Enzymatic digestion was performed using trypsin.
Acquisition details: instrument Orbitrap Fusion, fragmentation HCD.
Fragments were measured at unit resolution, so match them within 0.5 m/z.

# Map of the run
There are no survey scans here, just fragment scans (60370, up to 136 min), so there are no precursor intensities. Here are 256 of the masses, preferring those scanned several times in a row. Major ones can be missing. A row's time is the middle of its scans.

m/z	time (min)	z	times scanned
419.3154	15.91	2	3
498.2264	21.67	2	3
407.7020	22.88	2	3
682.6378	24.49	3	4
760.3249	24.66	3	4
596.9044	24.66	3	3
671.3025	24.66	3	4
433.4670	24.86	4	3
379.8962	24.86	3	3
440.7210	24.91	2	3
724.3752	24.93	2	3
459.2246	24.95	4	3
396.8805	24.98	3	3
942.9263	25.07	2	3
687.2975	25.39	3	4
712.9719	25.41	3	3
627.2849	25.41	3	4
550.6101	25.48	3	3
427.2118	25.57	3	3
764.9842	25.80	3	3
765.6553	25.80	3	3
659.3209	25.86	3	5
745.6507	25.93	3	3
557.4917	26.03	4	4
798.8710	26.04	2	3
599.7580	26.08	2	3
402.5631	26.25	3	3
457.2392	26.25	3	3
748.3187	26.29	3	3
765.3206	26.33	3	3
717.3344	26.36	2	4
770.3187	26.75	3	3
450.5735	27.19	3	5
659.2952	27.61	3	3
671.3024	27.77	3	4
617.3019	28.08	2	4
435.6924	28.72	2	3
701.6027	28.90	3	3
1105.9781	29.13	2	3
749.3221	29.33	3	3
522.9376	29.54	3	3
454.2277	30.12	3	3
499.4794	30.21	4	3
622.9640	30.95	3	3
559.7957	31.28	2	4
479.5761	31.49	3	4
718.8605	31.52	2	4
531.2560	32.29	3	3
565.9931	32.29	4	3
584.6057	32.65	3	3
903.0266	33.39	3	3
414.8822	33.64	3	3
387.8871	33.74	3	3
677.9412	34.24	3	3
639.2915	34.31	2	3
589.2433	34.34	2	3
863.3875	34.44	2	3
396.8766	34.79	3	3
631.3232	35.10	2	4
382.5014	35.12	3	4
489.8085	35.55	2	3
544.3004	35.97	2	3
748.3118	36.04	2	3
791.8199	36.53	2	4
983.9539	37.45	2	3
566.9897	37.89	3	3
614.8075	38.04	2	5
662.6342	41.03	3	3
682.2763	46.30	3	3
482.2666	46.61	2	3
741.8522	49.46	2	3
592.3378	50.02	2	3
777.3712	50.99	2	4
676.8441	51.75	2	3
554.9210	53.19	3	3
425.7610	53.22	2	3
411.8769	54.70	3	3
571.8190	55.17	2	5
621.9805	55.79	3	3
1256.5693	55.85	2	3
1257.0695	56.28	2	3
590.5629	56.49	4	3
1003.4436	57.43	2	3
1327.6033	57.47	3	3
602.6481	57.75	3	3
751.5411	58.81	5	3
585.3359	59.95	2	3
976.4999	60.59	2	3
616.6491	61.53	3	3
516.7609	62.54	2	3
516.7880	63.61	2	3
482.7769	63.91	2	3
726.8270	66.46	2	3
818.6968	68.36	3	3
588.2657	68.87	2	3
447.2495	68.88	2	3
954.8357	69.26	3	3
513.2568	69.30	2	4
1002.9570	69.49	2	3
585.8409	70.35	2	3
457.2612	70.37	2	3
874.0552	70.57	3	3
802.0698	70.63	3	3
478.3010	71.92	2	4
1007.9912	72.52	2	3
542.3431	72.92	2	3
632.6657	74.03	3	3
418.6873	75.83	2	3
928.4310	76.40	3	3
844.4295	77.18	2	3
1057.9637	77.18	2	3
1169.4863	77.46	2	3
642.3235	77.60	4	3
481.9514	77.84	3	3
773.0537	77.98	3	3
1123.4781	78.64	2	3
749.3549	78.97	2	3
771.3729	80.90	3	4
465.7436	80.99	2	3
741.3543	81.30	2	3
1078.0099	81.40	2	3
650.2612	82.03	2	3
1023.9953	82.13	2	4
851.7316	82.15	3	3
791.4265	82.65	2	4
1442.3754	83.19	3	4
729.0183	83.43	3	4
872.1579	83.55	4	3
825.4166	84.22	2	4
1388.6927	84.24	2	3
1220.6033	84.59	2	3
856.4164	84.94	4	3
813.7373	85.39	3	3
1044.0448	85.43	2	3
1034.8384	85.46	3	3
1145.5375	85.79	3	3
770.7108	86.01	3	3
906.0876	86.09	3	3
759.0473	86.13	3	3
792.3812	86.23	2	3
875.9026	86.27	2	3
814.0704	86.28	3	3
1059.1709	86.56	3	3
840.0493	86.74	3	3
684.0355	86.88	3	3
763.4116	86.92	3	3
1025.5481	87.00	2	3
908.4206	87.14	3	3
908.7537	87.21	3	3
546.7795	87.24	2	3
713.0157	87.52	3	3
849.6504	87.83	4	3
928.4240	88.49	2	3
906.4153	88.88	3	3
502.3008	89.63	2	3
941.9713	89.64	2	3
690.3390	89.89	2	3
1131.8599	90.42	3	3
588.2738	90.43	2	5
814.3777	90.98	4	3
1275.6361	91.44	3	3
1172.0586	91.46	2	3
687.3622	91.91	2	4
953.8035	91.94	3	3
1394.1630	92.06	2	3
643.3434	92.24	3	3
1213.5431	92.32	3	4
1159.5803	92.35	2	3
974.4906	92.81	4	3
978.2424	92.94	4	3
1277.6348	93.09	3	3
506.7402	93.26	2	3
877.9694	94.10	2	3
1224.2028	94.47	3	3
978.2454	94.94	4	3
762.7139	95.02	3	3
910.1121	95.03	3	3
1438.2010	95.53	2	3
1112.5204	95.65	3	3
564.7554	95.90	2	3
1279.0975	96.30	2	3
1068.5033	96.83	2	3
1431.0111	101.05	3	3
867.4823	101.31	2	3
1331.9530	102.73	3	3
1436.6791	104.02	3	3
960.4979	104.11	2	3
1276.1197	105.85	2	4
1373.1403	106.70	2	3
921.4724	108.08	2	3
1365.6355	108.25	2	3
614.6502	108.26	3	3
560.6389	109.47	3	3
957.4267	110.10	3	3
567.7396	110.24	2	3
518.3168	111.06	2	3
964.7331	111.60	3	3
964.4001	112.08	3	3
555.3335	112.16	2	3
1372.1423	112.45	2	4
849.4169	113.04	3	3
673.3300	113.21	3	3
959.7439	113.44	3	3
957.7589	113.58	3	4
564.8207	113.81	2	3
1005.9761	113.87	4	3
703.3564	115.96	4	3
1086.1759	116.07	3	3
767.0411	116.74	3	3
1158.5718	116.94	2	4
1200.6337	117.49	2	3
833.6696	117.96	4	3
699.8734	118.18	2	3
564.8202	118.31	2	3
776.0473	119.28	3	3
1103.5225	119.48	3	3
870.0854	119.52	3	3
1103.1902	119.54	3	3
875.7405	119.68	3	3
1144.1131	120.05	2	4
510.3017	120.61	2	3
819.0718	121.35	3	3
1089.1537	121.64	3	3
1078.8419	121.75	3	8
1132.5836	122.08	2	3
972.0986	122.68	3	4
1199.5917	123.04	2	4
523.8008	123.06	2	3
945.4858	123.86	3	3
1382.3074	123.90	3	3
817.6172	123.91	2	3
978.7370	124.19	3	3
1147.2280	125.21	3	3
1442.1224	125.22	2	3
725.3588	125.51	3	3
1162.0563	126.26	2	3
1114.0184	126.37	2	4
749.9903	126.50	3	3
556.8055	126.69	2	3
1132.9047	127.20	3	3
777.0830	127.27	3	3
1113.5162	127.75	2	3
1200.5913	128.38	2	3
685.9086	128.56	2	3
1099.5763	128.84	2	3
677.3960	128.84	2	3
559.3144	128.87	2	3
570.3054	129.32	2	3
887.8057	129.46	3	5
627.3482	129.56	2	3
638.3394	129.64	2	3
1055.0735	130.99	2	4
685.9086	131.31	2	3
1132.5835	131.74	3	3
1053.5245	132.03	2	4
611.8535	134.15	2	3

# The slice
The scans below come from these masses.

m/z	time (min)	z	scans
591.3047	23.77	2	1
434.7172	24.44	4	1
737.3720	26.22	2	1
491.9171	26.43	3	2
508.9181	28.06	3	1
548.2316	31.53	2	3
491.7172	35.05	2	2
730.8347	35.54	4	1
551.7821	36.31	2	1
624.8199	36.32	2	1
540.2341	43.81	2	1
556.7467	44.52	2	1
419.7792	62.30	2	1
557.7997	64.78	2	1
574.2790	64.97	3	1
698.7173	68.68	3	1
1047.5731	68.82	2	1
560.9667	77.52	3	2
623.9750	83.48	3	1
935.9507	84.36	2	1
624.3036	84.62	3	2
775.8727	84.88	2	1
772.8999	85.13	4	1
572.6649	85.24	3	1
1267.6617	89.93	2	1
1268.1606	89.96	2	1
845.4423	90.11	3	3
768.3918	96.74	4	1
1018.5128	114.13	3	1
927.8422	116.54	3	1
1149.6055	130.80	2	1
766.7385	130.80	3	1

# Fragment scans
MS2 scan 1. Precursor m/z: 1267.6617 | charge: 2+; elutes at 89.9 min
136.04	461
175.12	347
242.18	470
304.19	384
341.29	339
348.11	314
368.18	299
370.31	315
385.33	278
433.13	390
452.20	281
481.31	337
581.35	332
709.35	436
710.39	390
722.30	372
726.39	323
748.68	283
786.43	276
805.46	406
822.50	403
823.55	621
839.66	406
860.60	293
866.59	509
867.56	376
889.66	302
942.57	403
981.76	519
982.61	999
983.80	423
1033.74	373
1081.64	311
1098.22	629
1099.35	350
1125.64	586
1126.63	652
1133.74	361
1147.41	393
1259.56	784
Peptide: QLVEQQILESIQGSGTYVKEER
Posterior probability: 0.99
Other contenders: none found
Annotated peaks: immonium Y 136.04; y1 175.12; b2 242.18; y2 304.19; b3 341.29; y3 433.13; b4-H2O 452.20; b5-NH3 581.35; b6 726.39; b7-NH3 822.50; y6 823.55; y8 981.76; b9 1081.64; y10 1125.64; y20 2+ 1147.41

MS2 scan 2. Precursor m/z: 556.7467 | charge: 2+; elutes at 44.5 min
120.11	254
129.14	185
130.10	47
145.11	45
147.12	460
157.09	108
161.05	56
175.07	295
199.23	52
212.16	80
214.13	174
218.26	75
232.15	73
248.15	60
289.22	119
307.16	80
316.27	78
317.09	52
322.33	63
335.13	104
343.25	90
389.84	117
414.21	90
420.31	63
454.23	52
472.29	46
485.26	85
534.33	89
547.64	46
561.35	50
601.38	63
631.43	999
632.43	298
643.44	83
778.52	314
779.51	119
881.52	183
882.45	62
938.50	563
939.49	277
Peptide: SSGCFPNMAAK
Posterior probability: 0.90
Other contenders: none found
Annotated peaks: immonium F 120.11; y1-H2O 129.14; a2 or y1 147.12; b2-H2O 157.09; b2 175.07; b3-H2O 214.13; y2 218.26; b3 232.15; y3 289.22; a4 307.16; y6 2+ 316.27; b4 335.13; y7 2+ 389.84; y4 420.31; a5 454.23; y5 534.33; b6-H2O 561.35; y6 631.43; y6 13C 632.43; y7 778.52; y7 13C 779.51; y8 881.52; y8 13C 882.45; y9 938.50; y9 13C 939.49

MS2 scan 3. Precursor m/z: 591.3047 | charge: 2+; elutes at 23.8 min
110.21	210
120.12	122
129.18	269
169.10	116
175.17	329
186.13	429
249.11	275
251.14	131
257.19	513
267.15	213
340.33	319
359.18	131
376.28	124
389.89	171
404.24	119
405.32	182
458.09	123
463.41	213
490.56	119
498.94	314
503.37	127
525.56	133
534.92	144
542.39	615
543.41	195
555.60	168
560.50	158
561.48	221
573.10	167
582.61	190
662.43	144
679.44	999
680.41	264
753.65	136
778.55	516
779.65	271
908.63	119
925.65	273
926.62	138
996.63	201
Peptide: ANAFVHHMVR
Posterior probability: 0.99
Other contenders: none found
Annotated peaks: immonium H 110.21; immonium F 120.12; b2-NH3 169.10; y1 175.17; b2 186.13; b3 257.19; y5 2+ 340.33; a4 376.28; y6 2+ 389.89; b4 404.24; y3 405.32; y7 2+ 463.41; y8 2+ 498.94; b5 503.37; y4 542.39; y4 13C 543.41; precursor-H2O 2+ 582.61; y5-NH3 662.43; y5 679.44; y5 13C 680.41; y6 778.55; y6 13C 779.65; b8 or y7-NH3 908.63; y7 925.65; y7 13C 926.62; y8 996.63

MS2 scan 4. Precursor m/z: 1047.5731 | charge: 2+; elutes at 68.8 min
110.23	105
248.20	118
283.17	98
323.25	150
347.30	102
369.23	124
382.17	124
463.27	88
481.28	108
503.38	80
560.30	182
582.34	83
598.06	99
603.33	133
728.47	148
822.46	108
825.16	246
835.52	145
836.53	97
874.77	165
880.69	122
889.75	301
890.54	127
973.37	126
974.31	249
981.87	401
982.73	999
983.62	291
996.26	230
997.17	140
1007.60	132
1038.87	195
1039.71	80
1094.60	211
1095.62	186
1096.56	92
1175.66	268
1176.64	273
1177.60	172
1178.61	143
Peptide: RPDYAPPLANVATPNAVVTK
Posterior probability: 0.99
Other contenders: none found
Annotated peaks: y2 248.20; y3 347.30; b3 369.23; b11 2+ 598.06; b5 603.33; y7 728.47; b16 2+ 825.16; b17 2+ 874.77; b9 981.87; y10-NH3 982.73; y10-NH3 13C 983.62; precursor-H2O 2+ 1038.87; b11-H2O 1176.64

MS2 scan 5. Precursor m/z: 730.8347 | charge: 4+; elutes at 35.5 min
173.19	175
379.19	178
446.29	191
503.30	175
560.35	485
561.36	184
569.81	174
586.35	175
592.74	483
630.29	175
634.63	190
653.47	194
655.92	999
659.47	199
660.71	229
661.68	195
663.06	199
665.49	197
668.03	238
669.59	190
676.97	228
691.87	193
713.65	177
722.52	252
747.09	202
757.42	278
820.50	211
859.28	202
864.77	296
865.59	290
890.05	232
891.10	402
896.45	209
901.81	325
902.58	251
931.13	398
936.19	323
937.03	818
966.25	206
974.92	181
Peptide: no peptide assigned

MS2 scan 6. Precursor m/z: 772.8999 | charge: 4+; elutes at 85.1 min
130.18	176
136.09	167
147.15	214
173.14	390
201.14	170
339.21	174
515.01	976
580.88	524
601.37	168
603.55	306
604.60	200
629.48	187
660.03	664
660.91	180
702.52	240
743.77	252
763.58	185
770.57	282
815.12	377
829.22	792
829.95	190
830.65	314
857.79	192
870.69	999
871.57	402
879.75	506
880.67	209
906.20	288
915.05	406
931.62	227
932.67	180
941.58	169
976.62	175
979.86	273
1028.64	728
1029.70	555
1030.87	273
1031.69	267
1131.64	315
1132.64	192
Peptide: SLGFSHPVDHQLPAGITAECPTQTEIVLK
Posterior probability: 0.90
Other contenders: none found
Annotated peaks: y1-NH3 130.18; y1 147.15; a2 173.14; b2 201.14; y9 2+ 515.01; y5 or a6 601.37; b11 2+ 603.55; b6 629.48; b12 2+ 660.03; y6 702.52; b14 2+ 743.77; b15-H2O 2+ 763.58; b16 2+ 829.22; y7 830.65; b17-H2O 2+ 870.69; b17 2+ 879.75; b18-H2O 2+ 906.20; b18 2+ 915.05; y8 931.62; b19 2+ 979.86; y9 1028.64; y9 13C 1029.70; y10 1131.64

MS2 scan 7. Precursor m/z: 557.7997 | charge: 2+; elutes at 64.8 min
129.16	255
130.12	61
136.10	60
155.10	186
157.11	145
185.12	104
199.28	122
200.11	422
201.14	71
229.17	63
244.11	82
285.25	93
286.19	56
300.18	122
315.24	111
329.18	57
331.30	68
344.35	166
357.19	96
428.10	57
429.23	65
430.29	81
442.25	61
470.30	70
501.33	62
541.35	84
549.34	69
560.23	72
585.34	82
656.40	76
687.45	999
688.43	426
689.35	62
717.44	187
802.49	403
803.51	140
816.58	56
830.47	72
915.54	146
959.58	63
Peptide: GAALDPGCVLAK
Posterior probability: 0.90
Other contenders: none found
Annotated peaks: b2 129.16; b3 200.11; a4 285.25; y3 331.30; y7 2+ 344.35; y4 430.29; y7 687.45; y7 13C 688.43; y8 802.49; y8 13C 803.51; y9 915.54

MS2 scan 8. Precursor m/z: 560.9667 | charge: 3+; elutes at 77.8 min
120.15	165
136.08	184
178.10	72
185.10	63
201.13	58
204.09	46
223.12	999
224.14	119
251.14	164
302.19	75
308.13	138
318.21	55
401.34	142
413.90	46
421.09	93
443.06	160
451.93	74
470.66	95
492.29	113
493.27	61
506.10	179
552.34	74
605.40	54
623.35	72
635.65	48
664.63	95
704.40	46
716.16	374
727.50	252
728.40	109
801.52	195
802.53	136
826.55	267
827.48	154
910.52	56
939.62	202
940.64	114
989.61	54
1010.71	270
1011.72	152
Peptide: SYCGFIAIVGRPNVGK
Posterior probability: 0.90
Other contenders: none found
Annotated peaks: immonium F 120.15; immonium Y 136.08; y2 204.09; a2 223.12; b2 251.14; y8 2+ 413.90; y9 2+ 470.66; y10 2+ 506.10; y13 2+ 664.63; y14 2+ 716.16; y7 727.50; y7 13C 728.40; y8 826.55; y8 13C 827.48; y9 939.62; y9 13C 940.64; y10 1010.71; y10 13C 1011.72

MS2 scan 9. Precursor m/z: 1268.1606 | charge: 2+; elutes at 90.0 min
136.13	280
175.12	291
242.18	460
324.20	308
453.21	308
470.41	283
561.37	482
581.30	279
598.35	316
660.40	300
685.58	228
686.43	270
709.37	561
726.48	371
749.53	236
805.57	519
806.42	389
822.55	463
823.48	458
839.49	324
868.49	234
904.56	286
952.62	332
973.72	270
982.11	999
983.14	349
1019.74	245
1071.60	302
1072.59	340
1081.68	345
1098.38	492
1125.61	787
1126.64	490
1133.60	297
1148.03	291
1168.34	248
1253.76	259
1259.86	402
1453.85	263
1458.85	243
Peptide: QLVEQQILESIQGSGTYVKEER isolated at M+1
Posterior probability: 0.99
Other contenders: none found
Annotated peaks: immonium Y 136.13; y1 175.12; b2 242.18; b3-NH3 324.20; b4-NH3 453.21; b4 470.41; y4 561.37; b5-NH3 581.30; b5 598.35; y5 660.40; b6-NH3 709.37; b6 726.48; b7-NH3 822.55; y6 823.48; b7 839.49; b8 952.62; b9 1081.68; y10 1125.61; y10 13C 1126.64; y11 or a11 1253.76; y13 1453.85

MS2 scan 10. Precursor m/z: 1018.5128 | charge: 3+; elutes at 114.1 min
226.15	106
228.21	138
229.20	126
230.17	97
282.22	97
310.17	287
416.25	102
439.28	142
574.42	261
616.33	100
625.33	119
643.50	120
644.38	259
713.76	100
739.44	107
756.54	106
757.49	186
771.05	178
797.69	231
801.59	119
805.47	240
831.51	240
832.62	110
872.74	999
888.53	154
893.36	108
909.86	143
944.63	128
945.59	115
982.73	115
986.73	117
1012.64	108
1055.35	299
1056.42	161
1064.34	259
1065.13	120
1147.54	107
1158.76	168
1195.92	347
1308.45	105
Peptide: [Gln->pyro-Glu]-QVVEPGAPALHAIADHFGANMIAADGTLQR
Posterior probability: 0.90
Other contenders: none found
Annotated peaks: a3 282.22; b3 310.17; y3 or y8 2+ 416.25; b4 439.28; y5 574.42; y23 3+ 797.69; y15 2+ 801.59; y8 831.51; y8 13C 832.62; y26 3+ 872.74; b18-H2O 2+ 888.53; y9 944.63; y19 2+ 986.73; precursor-H2O 3+ 1012.64; y20 2+ or b21 2+ 1055.35; b23 2+ or y22 2+ 1147.54; y23 2+ 1195.92; y26 2+ 1308.45

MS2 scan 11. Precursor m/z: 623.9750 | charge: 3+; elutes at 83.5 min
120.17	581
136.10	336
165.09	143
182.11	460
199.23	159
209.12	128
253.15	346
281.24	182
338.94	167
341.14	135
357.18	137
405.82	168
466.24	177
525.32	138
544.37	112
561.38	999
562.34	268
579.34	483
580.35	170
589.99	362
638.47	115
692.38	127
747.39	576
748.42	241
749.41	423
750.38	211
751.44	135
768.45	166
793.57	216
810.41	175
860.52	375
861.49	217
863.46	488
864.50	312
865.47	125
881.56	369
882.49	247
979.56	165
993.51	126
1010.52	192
Peptide: HAEQLPALFNGMPMGTR
Posterior probability: 0.99
Other contenders: none found
Annotated peaks: immonium F 120.17; b2 209.12; y5 2+ or b5-H2O 2+ 281.24; b6 2+ 338.94; b4 466.24; y5-NH3 544.37; y5 561.38; b5 579.34; b5 13C 580.35; b11 2+ 589.99; y6 692.38; b7 747.39; b7 13C 748.42; y7 749.41; y7 13C 750.38; b8 860.52; b8 13C 861.49; y8 863.46; y8 13C 864.50; y9-NH3 993.51; y9 1010.52

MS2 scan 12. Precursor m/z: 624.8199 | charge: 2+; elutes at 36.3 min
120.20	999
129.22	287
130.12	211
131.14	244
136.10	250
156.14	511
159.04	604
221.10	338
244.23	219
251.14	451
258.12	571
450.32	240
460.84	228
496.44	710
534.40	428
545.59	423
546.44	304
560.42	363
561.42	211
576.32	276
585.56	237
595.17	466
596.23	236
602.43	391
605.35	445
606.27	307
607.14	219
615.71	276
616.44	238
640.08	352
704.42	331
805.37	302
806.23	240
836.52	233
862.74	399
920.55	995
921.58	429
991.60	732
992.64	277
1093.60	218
Peptide: SAVASEVAHQLH
Posterior probability: 0.99
Other contenders: none found
Annotated peaks: a2 131.14; y1 156.14; b2 159.04; y2-H2O 251.14; b3 258.12; y8 2+ 460.84; y9 2+ 496.44; y4 534.40; y5 605.35; precursor-H2O 2+ 615.71; y6 704.42; y8 920.55; y8 13C 921.58; y9 991.60; y9 13C 992.64; b11 1093.60

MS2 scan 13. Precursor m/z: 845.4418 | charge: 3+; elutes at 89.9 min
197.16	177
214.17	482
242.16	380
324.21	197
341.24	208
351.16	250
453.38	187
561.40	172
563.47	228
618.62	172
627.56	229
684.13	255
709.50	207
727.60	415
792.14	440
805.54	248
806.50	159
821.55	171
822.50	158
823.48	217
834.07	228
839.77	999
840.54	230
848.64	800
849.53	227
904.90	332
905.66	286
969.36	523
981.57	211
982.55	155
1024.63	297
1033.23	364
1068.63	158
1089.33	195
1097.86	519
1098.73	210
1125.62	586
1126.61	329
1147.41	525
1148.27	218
Same neutral mass as scan 1, at another charge and at about the same time. The peaks in common include scan 1's b2, b3, y6, y8, y10 and y20 2+.
Peptide: QLVEQQILESIQGSGTYVKEER
Posterior probability: 0.99
Other contenders: none found
Annotated peaks: a2 214.17; b2 242.16; b3-NH3 324.21; b3 341.24; b4-NH3 453.38; y4 561.40; y10 2+ 563.47; y11 2+ 627.56; y12 2+ 684.13; b6-NH3 709.50; y13 2+ 727.60; y14 2+ 792.14; y6-H2O 805.54; y6-H2O 13C 806.50; b7-H2O 821.55; y6 823.48; precursor-H2O 3+ 839.77; y15 2+ 848.64; y16 2+ 904.90; y17 2+ 969.36; y8 981.57; y8 13C 982.55; y18 2+ 1033.23; y9 1068.63; y19 2+ 1097.86; y10 1125.62; y10 13C 1126.61; y20 2+ 1147.41

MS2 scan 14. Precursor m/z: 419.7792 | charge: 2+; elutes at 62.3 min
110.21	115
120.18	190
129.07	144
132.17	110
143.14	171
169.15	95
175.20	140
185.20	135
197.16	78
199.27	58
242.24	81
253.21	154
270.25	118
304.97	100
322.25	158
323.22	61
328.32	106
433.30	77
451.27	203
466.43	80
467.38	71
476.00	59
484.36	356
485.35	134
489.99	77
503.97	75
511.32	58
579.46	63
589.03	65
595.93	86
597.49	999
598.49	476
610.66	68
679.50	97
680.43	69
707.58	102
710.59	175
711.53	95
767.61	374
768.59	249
Peptide: AGIIRPVL
Posterior probability: 0.99
Other contenders: none found
Annotated peaks: b2 129.07; y1 132.17; b3 242.24; b6 2+ 304.97; y3 328.32; y4-H2O 466.43; y4 484.36; y4 13C 485.35; b5 511.32; y5-H2O 579.46; y5 597.49; y5 13C 598.49; a7 679.50; b7 707.58; y6 710.59; y6 13C 711.53; y7 767.61

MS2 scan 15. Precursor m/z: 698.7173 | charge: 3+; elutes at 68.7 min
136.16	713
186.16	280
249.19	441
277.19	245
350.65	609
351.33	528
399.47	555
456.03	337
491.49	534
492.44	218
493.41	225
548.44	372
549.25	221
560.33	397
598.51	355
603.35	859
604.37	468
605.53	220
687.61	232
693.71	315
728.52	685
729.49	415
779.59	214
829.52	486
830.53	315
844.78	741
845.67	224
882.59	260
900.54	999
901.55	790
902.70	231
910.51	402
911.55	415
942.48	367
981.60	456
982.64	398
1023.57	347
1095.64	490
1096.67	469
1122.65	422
Same neutral mass as scan 4, in a different charge state and at about the same time. The peaks in common include scan 4's b5, b9 and y7.
Peptide: RPDYAPPLANVATPNAVVTK
Posterior probability: 0.90
Other contenders: none found
Annotated peaks: immonium Y 136.16; b6 2+ 350.65; b7 2+ 399.47; b8 2+ 456.03; b10 2+ 548.44; b5 603.35; y7 728.52; y7 13C 729.49; b7-H2O 779.59; y8 829.52; y8 13C 830.53; y9-H2O 882.59; y9 900.54; b8 910.51; b9 981.60; b10 1095.64

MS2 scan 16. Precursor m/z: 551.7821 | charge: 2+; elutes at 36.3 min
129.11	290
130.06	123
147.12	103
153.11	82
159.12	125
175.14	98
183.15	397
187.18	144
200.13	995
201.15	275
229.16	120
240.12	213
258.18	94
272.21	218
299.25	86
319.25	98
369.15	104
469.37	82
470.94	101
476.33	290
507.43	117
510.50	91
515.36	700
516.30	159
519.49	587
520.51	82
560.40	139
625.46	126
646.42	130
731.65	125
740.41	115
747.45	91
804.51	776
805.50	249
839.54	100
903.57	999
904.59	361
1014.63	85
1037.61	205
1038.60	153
Peptide: AQVGTMPVGS[Formyl]K
Posterior probability: 0.85
Other contenders: none found
Annotated peaks: y1-H2O 129.11; y1 147.12; b2-NH3 183.15; b2 200.13; y5 2+ 258.18; b3 299.25; y3 319.25; y5 515.36; y5 13C 516.30; a6 560.40; y6 646.42; y7 747.45; y8 804.51; y8 13C 805.50; y9 903.57; y9 13C 904.59

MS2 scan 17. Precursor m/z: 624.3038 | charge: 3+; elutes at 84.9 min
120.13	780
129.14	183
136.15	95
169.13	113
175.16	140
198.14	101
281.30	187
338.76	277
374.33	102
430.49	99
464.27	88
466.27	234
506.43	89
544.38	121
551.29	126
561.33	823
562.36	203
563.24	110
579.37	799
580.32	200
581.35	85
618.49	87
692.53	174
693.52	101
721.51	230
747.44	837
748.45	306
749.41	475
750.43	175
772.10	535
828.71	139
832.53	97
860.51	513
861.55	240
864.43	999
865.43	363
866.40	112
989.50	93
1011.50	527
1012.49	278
Against scan 11, this peptide measures about 0.99 Da heavier. Recurring here: that scan's b4, b5, b6 2+, b7, b8, y5, y6 and y7.
Peptide: HAEQLPALFN[Deamidated]GMPMGTR
Posterior probability: 0.90
Other contenders: none found
Annotated peaks: immonium F 120.13; y1 175.16; y5 2+ or b5-H2O 2+ 281.30; b6 2+ 338.76; b7 2+ 374.33; y4 464.27; b4 466.27; y9 2+ 506.43; y5-NH3 544.38; y5 561.33; b5 579.37; b5 13C 580.32; precursor-H2O 3+ 618.49; y6 692.53; y6 13C 693.52; b7 747.44; b7 13C 748.45; y7 749.41; y7 13C 750.43; b8 860.51; b8 13C 861.55; y8 864.43; y8 13C 865.43; y9 1011.50; y9 13C 1012.49

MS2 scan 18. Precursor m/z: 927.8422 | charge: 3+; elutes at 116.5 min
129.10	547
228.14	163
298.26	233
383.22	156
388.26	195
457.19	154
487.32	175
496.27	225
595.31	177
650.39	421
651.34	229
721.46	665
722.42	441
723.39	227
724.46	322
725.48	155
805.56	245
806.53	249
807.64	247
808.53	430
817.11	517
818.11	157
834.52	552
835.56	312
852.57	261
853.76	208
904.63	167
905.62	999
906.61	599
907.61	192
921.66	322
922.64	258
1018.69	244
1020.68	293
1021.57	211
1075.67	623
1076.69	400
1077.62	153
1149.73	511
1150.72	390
Peptide: unassigned

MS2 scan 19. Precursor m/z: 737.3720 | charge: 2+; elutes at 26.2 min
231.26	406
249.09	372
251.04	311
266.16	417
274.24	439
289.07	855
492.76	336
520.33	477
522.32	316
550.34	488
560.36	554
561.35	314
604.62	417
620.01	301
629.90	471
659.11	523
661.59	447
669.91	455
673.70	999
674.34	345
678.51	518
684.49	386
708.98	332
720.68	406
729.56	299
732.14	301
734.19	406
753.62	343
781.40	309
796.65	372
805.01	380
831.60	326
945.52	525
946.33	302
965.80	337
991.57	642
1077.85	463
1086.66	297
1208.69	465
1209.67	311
Peptide: KHMLESIDSASQK
Posterior probability: 0.90
Other contenders: none found
Annotated peaks: b2 266.16; y5 520.33; y12 2+ 673.70; y10 1077.85; y11 1208.69; y11 13C 1209.67

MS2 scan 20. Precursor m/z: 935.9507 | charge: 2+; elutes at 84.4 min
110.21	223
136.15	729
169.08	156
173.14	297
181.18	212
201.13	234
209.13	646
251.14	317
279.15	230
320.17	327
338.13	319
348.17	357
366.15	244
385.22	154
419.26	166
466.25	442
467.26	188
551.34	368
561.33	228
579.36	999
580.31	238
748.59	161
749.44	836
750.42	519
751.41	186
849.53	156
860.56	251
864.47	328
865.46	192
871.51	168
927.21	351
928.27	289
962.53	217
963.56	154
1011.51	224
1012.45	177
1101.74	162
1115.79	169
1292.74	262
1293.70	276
Same neutral mass as scan 17, at another charge. Shared peaks include that scan's b4, b5, b8, y7, y8 and y9.
Peptide: HAEQLPALFN[Deamidated]GMPMGTR
Posterior probability: 0.95
Other contenders: none found
Annotated peaks: a2 181.18; b2 209.13; b3-H2O 320.17; b3 338.13; b4 466.25; b4 13C 467.26; a5 551.34; y5 or b5-H2O 561.33; b5 579.36; b5 13C 580.31; y7 749.44; y7 13C 750.42; b8 860.56; y8 864.47; y8 13C 865.46; precursor-H2O 2+ 927.21; y9 1011.51; y9 13C 1012.45; y12 1292.74; b12-NH3 1293.70

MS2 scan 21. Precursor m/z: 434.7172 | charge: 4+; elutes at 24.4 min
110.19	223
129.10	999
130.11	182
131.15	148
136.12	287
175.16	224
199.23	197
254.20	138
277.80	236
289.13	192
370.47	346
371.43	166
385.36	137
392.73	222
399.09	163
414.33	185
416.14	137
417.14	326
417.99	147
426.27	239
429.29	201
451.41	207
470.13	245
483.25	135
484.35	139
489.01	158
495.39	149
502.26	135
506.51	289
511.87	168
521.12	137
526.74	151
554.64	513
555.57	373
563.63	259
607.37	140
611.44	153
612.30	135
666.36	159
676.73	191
Peptide: GTLIKDPCNKCHGHGR
Posterior probability: 0.90
Other contenders: none found
Annotated peaks: immonium H 110.19; y1 175.16; b3-H2O 254.20; y10 3+ 370.47; b4 385.36; y4 426.27; b5-H2O 495.39; y9 2+ 506.51; y10 2+ 554.64; b6-NH3 611.44; y6 666.36; y12 2+ 676.73

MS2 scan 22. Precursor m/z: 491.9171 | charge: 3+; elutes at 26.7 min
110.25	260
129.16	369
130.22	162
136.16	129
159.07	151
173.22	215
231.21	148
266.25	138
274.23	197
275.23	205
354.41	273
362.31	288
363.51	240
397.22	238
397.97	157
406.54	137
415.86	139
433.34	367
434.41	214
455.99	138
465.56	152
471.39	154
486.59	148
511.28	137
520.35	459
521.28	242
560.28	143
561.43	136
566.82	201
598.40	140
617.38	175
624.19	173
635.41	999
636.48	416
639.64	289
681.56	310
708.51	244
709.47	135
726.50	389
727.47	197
Peptide: KHMLESIDSASQK
Posterior probability: 0.99
Other contenders: none found
Annotated peaks: immonium H 110.25; y1-H2O 129.16; b2 266.25; y2 275.23; y3 362.31; b3 397.22; y4 433.34; y5 520.35; y6 635.41; y6 13C 636.48; b6 726.50; b6 13C 727.47

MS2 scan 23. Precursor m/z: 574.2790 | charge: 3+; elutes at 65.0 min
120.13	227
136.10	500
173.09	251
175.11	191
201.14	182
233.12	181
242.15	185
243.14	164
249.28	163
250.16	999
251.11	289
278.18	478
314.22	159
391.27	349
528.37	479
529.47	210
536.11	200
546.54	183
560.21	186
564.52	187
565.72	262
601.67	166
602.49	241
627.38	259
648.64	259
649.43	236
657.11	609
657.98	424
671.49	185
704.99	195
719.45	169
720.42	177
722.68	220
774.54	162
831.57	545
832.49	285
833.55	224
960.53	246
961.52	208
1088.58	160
Peptide: NYLQNQEGFVHICR
Posterior probability: 0.90
Other contenders: none found
Annotated peaks: immonium F 120.13; immonium Y 136.10; y1 175.11; a2 250.16; y2 or b2 278.18; y5 2+ 314.22; y3 or b3 391.27; y4 528.37; y4 13C 529.47; y10 2+ 601.67; y5 627.38; b11-H2O 2+ or y11-H2O 2+ 657.11; y12 2+ or b12 2+ 722.68; y6 774.54; y7 831.57; y7 13C 832.49; y8 960.53; y9 1088.58

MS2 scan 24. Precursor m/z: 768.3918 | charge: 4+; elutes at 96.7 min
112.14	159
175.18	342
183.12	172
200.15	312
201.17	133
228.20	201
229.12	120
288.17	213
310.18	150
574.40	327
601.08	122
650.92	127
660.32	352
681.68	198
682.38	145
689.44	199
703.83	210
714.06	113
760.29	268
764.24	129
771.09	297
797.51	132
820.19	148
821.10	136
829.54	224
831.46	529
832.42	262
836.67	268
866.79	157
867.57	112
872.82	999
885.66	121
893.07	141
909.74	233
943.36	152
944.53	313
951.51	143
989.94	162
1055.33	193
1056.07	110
Relative to scan 10, this peptide measures about 17.02 Da heavier. Recurring here: that scan's y5, y8, y9, y23 3+ and y26 3+.
Peptide: QVVEPGAPALHAIADHFGANMIAADGTLQR
Posterior probability: 0.90
Other contenders: none found
Annotated peaks: y1 175.18; a2 200.15; b2 228.20; y5 574.40; y6 689.44; y20 3+ or b21-H2O 3+ 703.83; precursor-H2O 4+ 764.24; y23 3+ 797.51; y8 831.46; y8 13C 832.42; y26 3+ 872.82; y17-H2O 2+ 885.66; y9 944.53; y20 2+ or b21-H2O 2+ 1055.33

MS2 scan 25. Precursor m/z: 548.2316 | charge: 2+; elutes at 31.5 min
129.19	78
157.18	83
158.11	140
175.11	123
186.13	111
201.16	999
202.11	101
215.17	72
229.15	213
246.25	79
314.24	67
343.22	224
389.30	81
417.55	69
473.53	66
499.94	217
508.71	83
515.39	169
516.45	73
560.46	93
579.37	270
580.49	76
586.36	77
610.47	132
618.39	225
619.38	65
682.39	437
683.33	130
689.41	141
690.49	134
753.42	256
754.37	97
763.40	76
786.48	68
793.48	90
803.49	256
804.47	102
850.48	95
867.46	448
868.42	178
Peptide: DINACGEM[+15.9949]AR
Posterior probability: 0.90
Other contenders: none found
Annotated peaks: y1-H2O 157.18; y1-NH3 158.11; y1 175.11; a2 201.16; b2 229.15; y2 246.25; b3 343.22; y5 579.37; y5 13C 580.49; y6 682.39; y6 13C 683.33; y7 753.42; y7 13C 754.37; b8 850.48; y8 867.46; y8 13C 868.42

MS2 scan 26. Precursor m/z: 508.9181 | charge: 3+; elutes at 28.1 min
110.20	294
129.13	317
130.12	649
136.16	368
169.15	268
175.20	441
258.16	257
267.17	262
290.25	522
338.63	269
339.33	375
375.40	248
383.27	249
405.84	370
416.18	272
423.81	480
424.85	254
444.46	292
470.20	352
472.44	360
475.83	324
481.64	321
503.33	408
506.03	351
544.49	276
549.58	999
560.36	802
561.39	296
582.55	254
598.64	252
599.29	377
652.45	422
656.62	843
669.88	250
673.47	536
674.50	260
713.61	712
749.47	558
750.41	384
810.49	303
Peptide: VNDVSAEHEQALGR
Posterior probability: 0.99
Other contenders: none found
Annotated peaks: immonium H 110.20; y1 175.20; b5 2+ 258.16; y7 2+ 405.84; y4 416.18; y8 2+ 470.20; precursor-H2O 3+ 503.33; y9 2+ 506.03; y5 544.49; y10 2+ 549.58; y11 2+ 599.29; y12 2+ 656.62; y6 673.47; y6 13C 674.50; y13 2+ 713.61; y7 810.49

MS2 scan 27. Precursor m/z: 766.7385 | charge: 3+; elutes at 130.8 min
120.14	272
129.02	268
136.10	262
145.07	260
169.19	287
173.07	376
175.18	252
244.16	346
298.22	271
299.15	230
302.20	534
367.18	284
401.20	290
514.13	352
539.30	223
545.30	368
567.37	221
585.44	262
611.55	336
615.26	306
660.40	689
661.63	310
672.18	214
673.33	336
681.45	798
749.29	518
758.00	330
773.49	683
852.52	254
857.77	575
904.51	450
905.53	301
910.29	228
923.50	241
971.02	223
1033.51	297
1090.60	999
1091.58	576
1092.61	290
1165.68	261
Peptide: TAEVIAPGLVSGIGEMIDEQLR
Posterior probability: 0.99
Other contenders: none found
Annotated peaks: a2 or y2 2+ 145.07; b2 173.07; y1 175.18; b3 302.20; b4 401.20; b12-H2O 2+ 539.30; y4 545.30; b6-H2O 567.37; b6 585.44; y5 660.40; y6 773.49; b9 852.52; y16 2+ 857.77; y7 904.51; y7 13C 905.53; a10 923.50; y8 1033.51; y9 1090.60; y9 13C 1091.58

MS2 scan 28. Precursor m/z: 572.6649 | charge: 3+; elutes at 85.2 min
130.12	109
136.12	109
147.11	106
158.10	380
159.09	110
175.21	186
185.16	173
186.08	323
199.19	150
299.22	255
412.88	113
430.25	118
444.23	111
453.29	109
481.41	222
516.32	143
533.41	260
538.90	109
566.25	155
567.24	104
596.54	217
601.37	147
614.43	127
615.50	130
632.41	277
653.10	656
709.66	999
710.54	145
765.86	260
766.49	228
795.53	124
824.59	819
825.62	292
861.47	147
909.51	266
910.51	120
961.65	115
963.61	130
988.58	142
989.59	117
Peptide: NAIIIDDHPLAIAAIR
Posterior probability: 0.99
Other contenders: none found
Annotated peaks: a2 158.10; y1 175.21; b2 186.08; b3 299.22; y8 2+ 412.88; y4 430.25; y9 2+ 481.41; y10 2+ 538.90; y11 2+ 596.54; y6 614.43; y12 2+ 653.10; y13 2+ 709.66; y14 2+ 765.86; y8 824.59; y8 13C 825.62; y9 961.65

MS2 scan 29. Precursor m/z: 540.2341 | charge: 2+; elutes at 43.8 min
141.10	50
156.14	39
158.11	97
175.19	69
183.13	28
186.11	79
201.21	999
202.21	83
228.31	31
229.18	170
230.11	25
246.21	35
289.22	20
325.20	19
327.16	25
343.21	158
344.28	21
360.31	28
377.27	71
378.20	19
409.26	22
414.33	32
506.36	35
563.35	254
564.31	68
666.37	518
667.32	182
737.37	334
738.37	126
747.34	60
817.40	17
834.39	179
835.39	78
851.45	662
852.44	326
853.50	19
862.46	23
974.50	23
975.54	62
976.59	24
Relative to scan 25, the neutral mass is about 15.99 Da lighter. Shared peaks include that scan's b2, b3, y1 and y2. Moved by the same mass: scan 25's b8 to 834.39, y5 to 563.35, y6 to 666.37, y7 to 737.37, y8 to 851.45.
Peptide: DINACGEMAR
Posterior probability: 0.90
Other contenders: none found
Annotated peaks: y1-NH3 158.11; y1 175.19; a2 201.21; y2-H2O 228.31; b2 229.18; y2 246.21; b3-H2O 325.20; b3 343.21; y3 377.27; y3 13C 378.20; b4 414.33; y4 506.36; y5 563.35; y5 13C 564.31; y6 666.37; y6 13C 667.32; y7 737.37; y7 13C 738.37; b8-NH3 817.40; b8 834.39; b8 13C 835.39; y8 851.45; y8 13C 852.44

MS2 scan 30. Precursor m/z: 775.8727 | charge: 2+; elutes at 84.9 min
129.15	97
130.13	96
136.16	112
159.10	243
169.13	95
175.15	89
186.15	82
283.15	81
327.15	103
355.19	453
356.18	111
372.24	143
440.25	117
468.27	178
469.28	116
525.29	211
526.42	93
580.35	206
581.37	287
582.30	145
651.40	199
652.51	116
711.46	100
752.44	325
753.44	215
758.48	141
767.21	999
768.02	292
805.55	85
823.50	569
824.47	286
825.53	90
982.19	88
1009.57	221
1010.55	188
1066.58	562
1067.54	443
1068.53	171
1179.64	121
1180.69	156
Peptide: QGN[Deamidated]ALGWATAGGSGFR
Posterior probability: 0.90
Other contenders: none found
Annotated peaks: immonium W 159.10; b2-NH3 169.13; y1 175.15; b2 186.15; b3-H2O 283.15; b4-NH3 355.19; b4-NH3 13C 356.18; b4 372.24; b5-NH3 468.27; b6-NH3 525.29; b6-NH3 13C 526.42; y6 580.35; y12-H2O 2+ 581.37; y7 651.40; b7-NH3 711.46; y8 752.44; precursor-H2O 2+ 767.21; y9-H2O 805.55; y9 823.50; y9 13C 824.47; y10 1009.57; y11 1066.58; y11 13C 1067.54; y12 1179.64

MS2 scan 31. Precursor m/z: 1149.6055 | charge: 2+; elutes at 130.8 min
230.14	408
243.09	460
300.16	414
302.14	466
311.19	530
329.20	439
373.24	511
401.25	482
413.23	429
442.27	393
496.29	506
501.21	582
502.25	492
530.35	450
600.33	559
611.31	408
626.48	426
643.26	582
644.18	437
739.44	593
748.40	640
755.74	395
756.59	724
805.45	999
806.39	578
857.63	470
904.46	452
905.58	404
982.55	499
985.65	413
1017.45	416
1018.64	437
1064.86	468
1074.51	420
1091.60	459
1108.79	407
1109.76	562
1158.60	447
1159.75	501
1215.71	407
Same neutral mass as scan 27, at another charge and at about the same time. Recurring here: that scan's b3, b4, y7 and y16 2+.
Peptide: TAEVIAPGLVSGIGEMIDEQLR
Posterior probability: 0.60
Other contenders: none found
Annotated peaks: b3 302.14; b4 401.25; b5-H2O 496.29; b8 739.44; y16 2+ 857.63; y7 904.46

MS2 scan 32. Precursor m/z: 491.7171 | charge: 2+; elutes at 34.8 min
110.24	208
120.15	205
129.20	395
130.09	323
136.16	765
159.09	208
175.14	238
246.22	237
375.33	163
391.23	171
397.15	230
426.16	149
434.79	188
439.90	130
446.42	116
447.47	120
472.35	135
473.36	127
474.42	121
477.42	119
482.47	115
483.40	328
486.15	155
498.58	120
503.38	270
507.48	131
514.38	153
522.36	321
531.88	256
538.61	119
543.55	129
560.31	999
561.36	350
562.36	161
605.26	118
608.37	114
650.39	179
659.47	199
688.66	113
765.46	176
Peptide: NCDKMICR
Posterior probability: 0.90
Other contenders: none found
Annotated peaks: y1 175.14; y3 391.23; y7 2+ 434.79; y4 522.36; y5 650.39; y6 765.46

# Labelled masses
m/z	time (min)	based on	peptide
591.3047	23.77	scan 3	ANAFVHHMVR
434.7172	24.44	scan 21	GTLIKDPCNKCHGHGR
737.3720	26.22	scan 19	KHMLESIDSASQK
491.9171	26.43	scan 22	KHMLESIDSASQK
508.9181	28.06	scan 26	VNDVSAEHEQALGR
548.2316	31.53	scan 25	DINACGEM[+15.9949]AR
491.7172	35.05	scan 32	NCDKMICR
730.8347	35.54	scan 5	unassigned
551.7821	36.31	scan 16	AQVGTMPVGS[Formyl]K
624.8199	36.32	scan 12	SAVASEVAHQLH
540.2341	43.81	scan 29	DINACGEMAR
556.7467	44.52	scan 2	SSGCFPNMAAK
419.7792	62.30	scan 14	AGIIRPVL
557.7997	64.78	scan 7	GAALDPGCVLAK
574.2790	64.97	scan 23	NYLQNQEGFVHICR
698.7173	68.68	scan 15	RPDYAPPLANVATPNAVVTK
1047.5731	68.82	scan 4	RPDYAPPLANVATPNAVVTK
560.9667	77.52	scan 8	SYCGFIAIVGRPNVGK
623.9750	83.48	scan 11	HAEQLPALFNGMPMGTR
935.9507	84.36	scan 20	HAEQLPALFN[Deamidated]GMPMGTR
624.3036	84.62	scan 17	HAEQLPALFN[Deamidated]GMPMGTR
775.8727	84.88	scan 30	QGN[Deamidated]ALGWATAGGSGFR
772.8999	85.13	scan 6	SLGFSHPVDHQLPAGITAECPTQTEIVLK
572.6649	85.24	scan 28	NAIIIDDHPLAIAAIR
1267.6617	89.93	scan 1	QLVEQQILESIQGSGTYVKEER
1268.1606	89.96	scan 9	QLVEQQILESIQGSGTYVKEER isolated at M+1
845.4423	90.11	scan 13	QLVEQQILESIQGSGTYVKEER
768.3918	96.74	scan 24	QVVEPGAPALHAIADHFGANMIAADGTLQR
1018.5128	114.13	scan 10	[Gln->pyro-Glu]-QVVEPGAPALHAIADHFGANMIAADGTLQR
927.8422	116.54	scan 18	unassigned
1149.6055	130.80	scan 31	TAEVIAPGLVSGIGEMIDEQLR (uncertain)
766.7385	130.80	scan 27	TAEVIAPGLVSGIGEMIDEQLR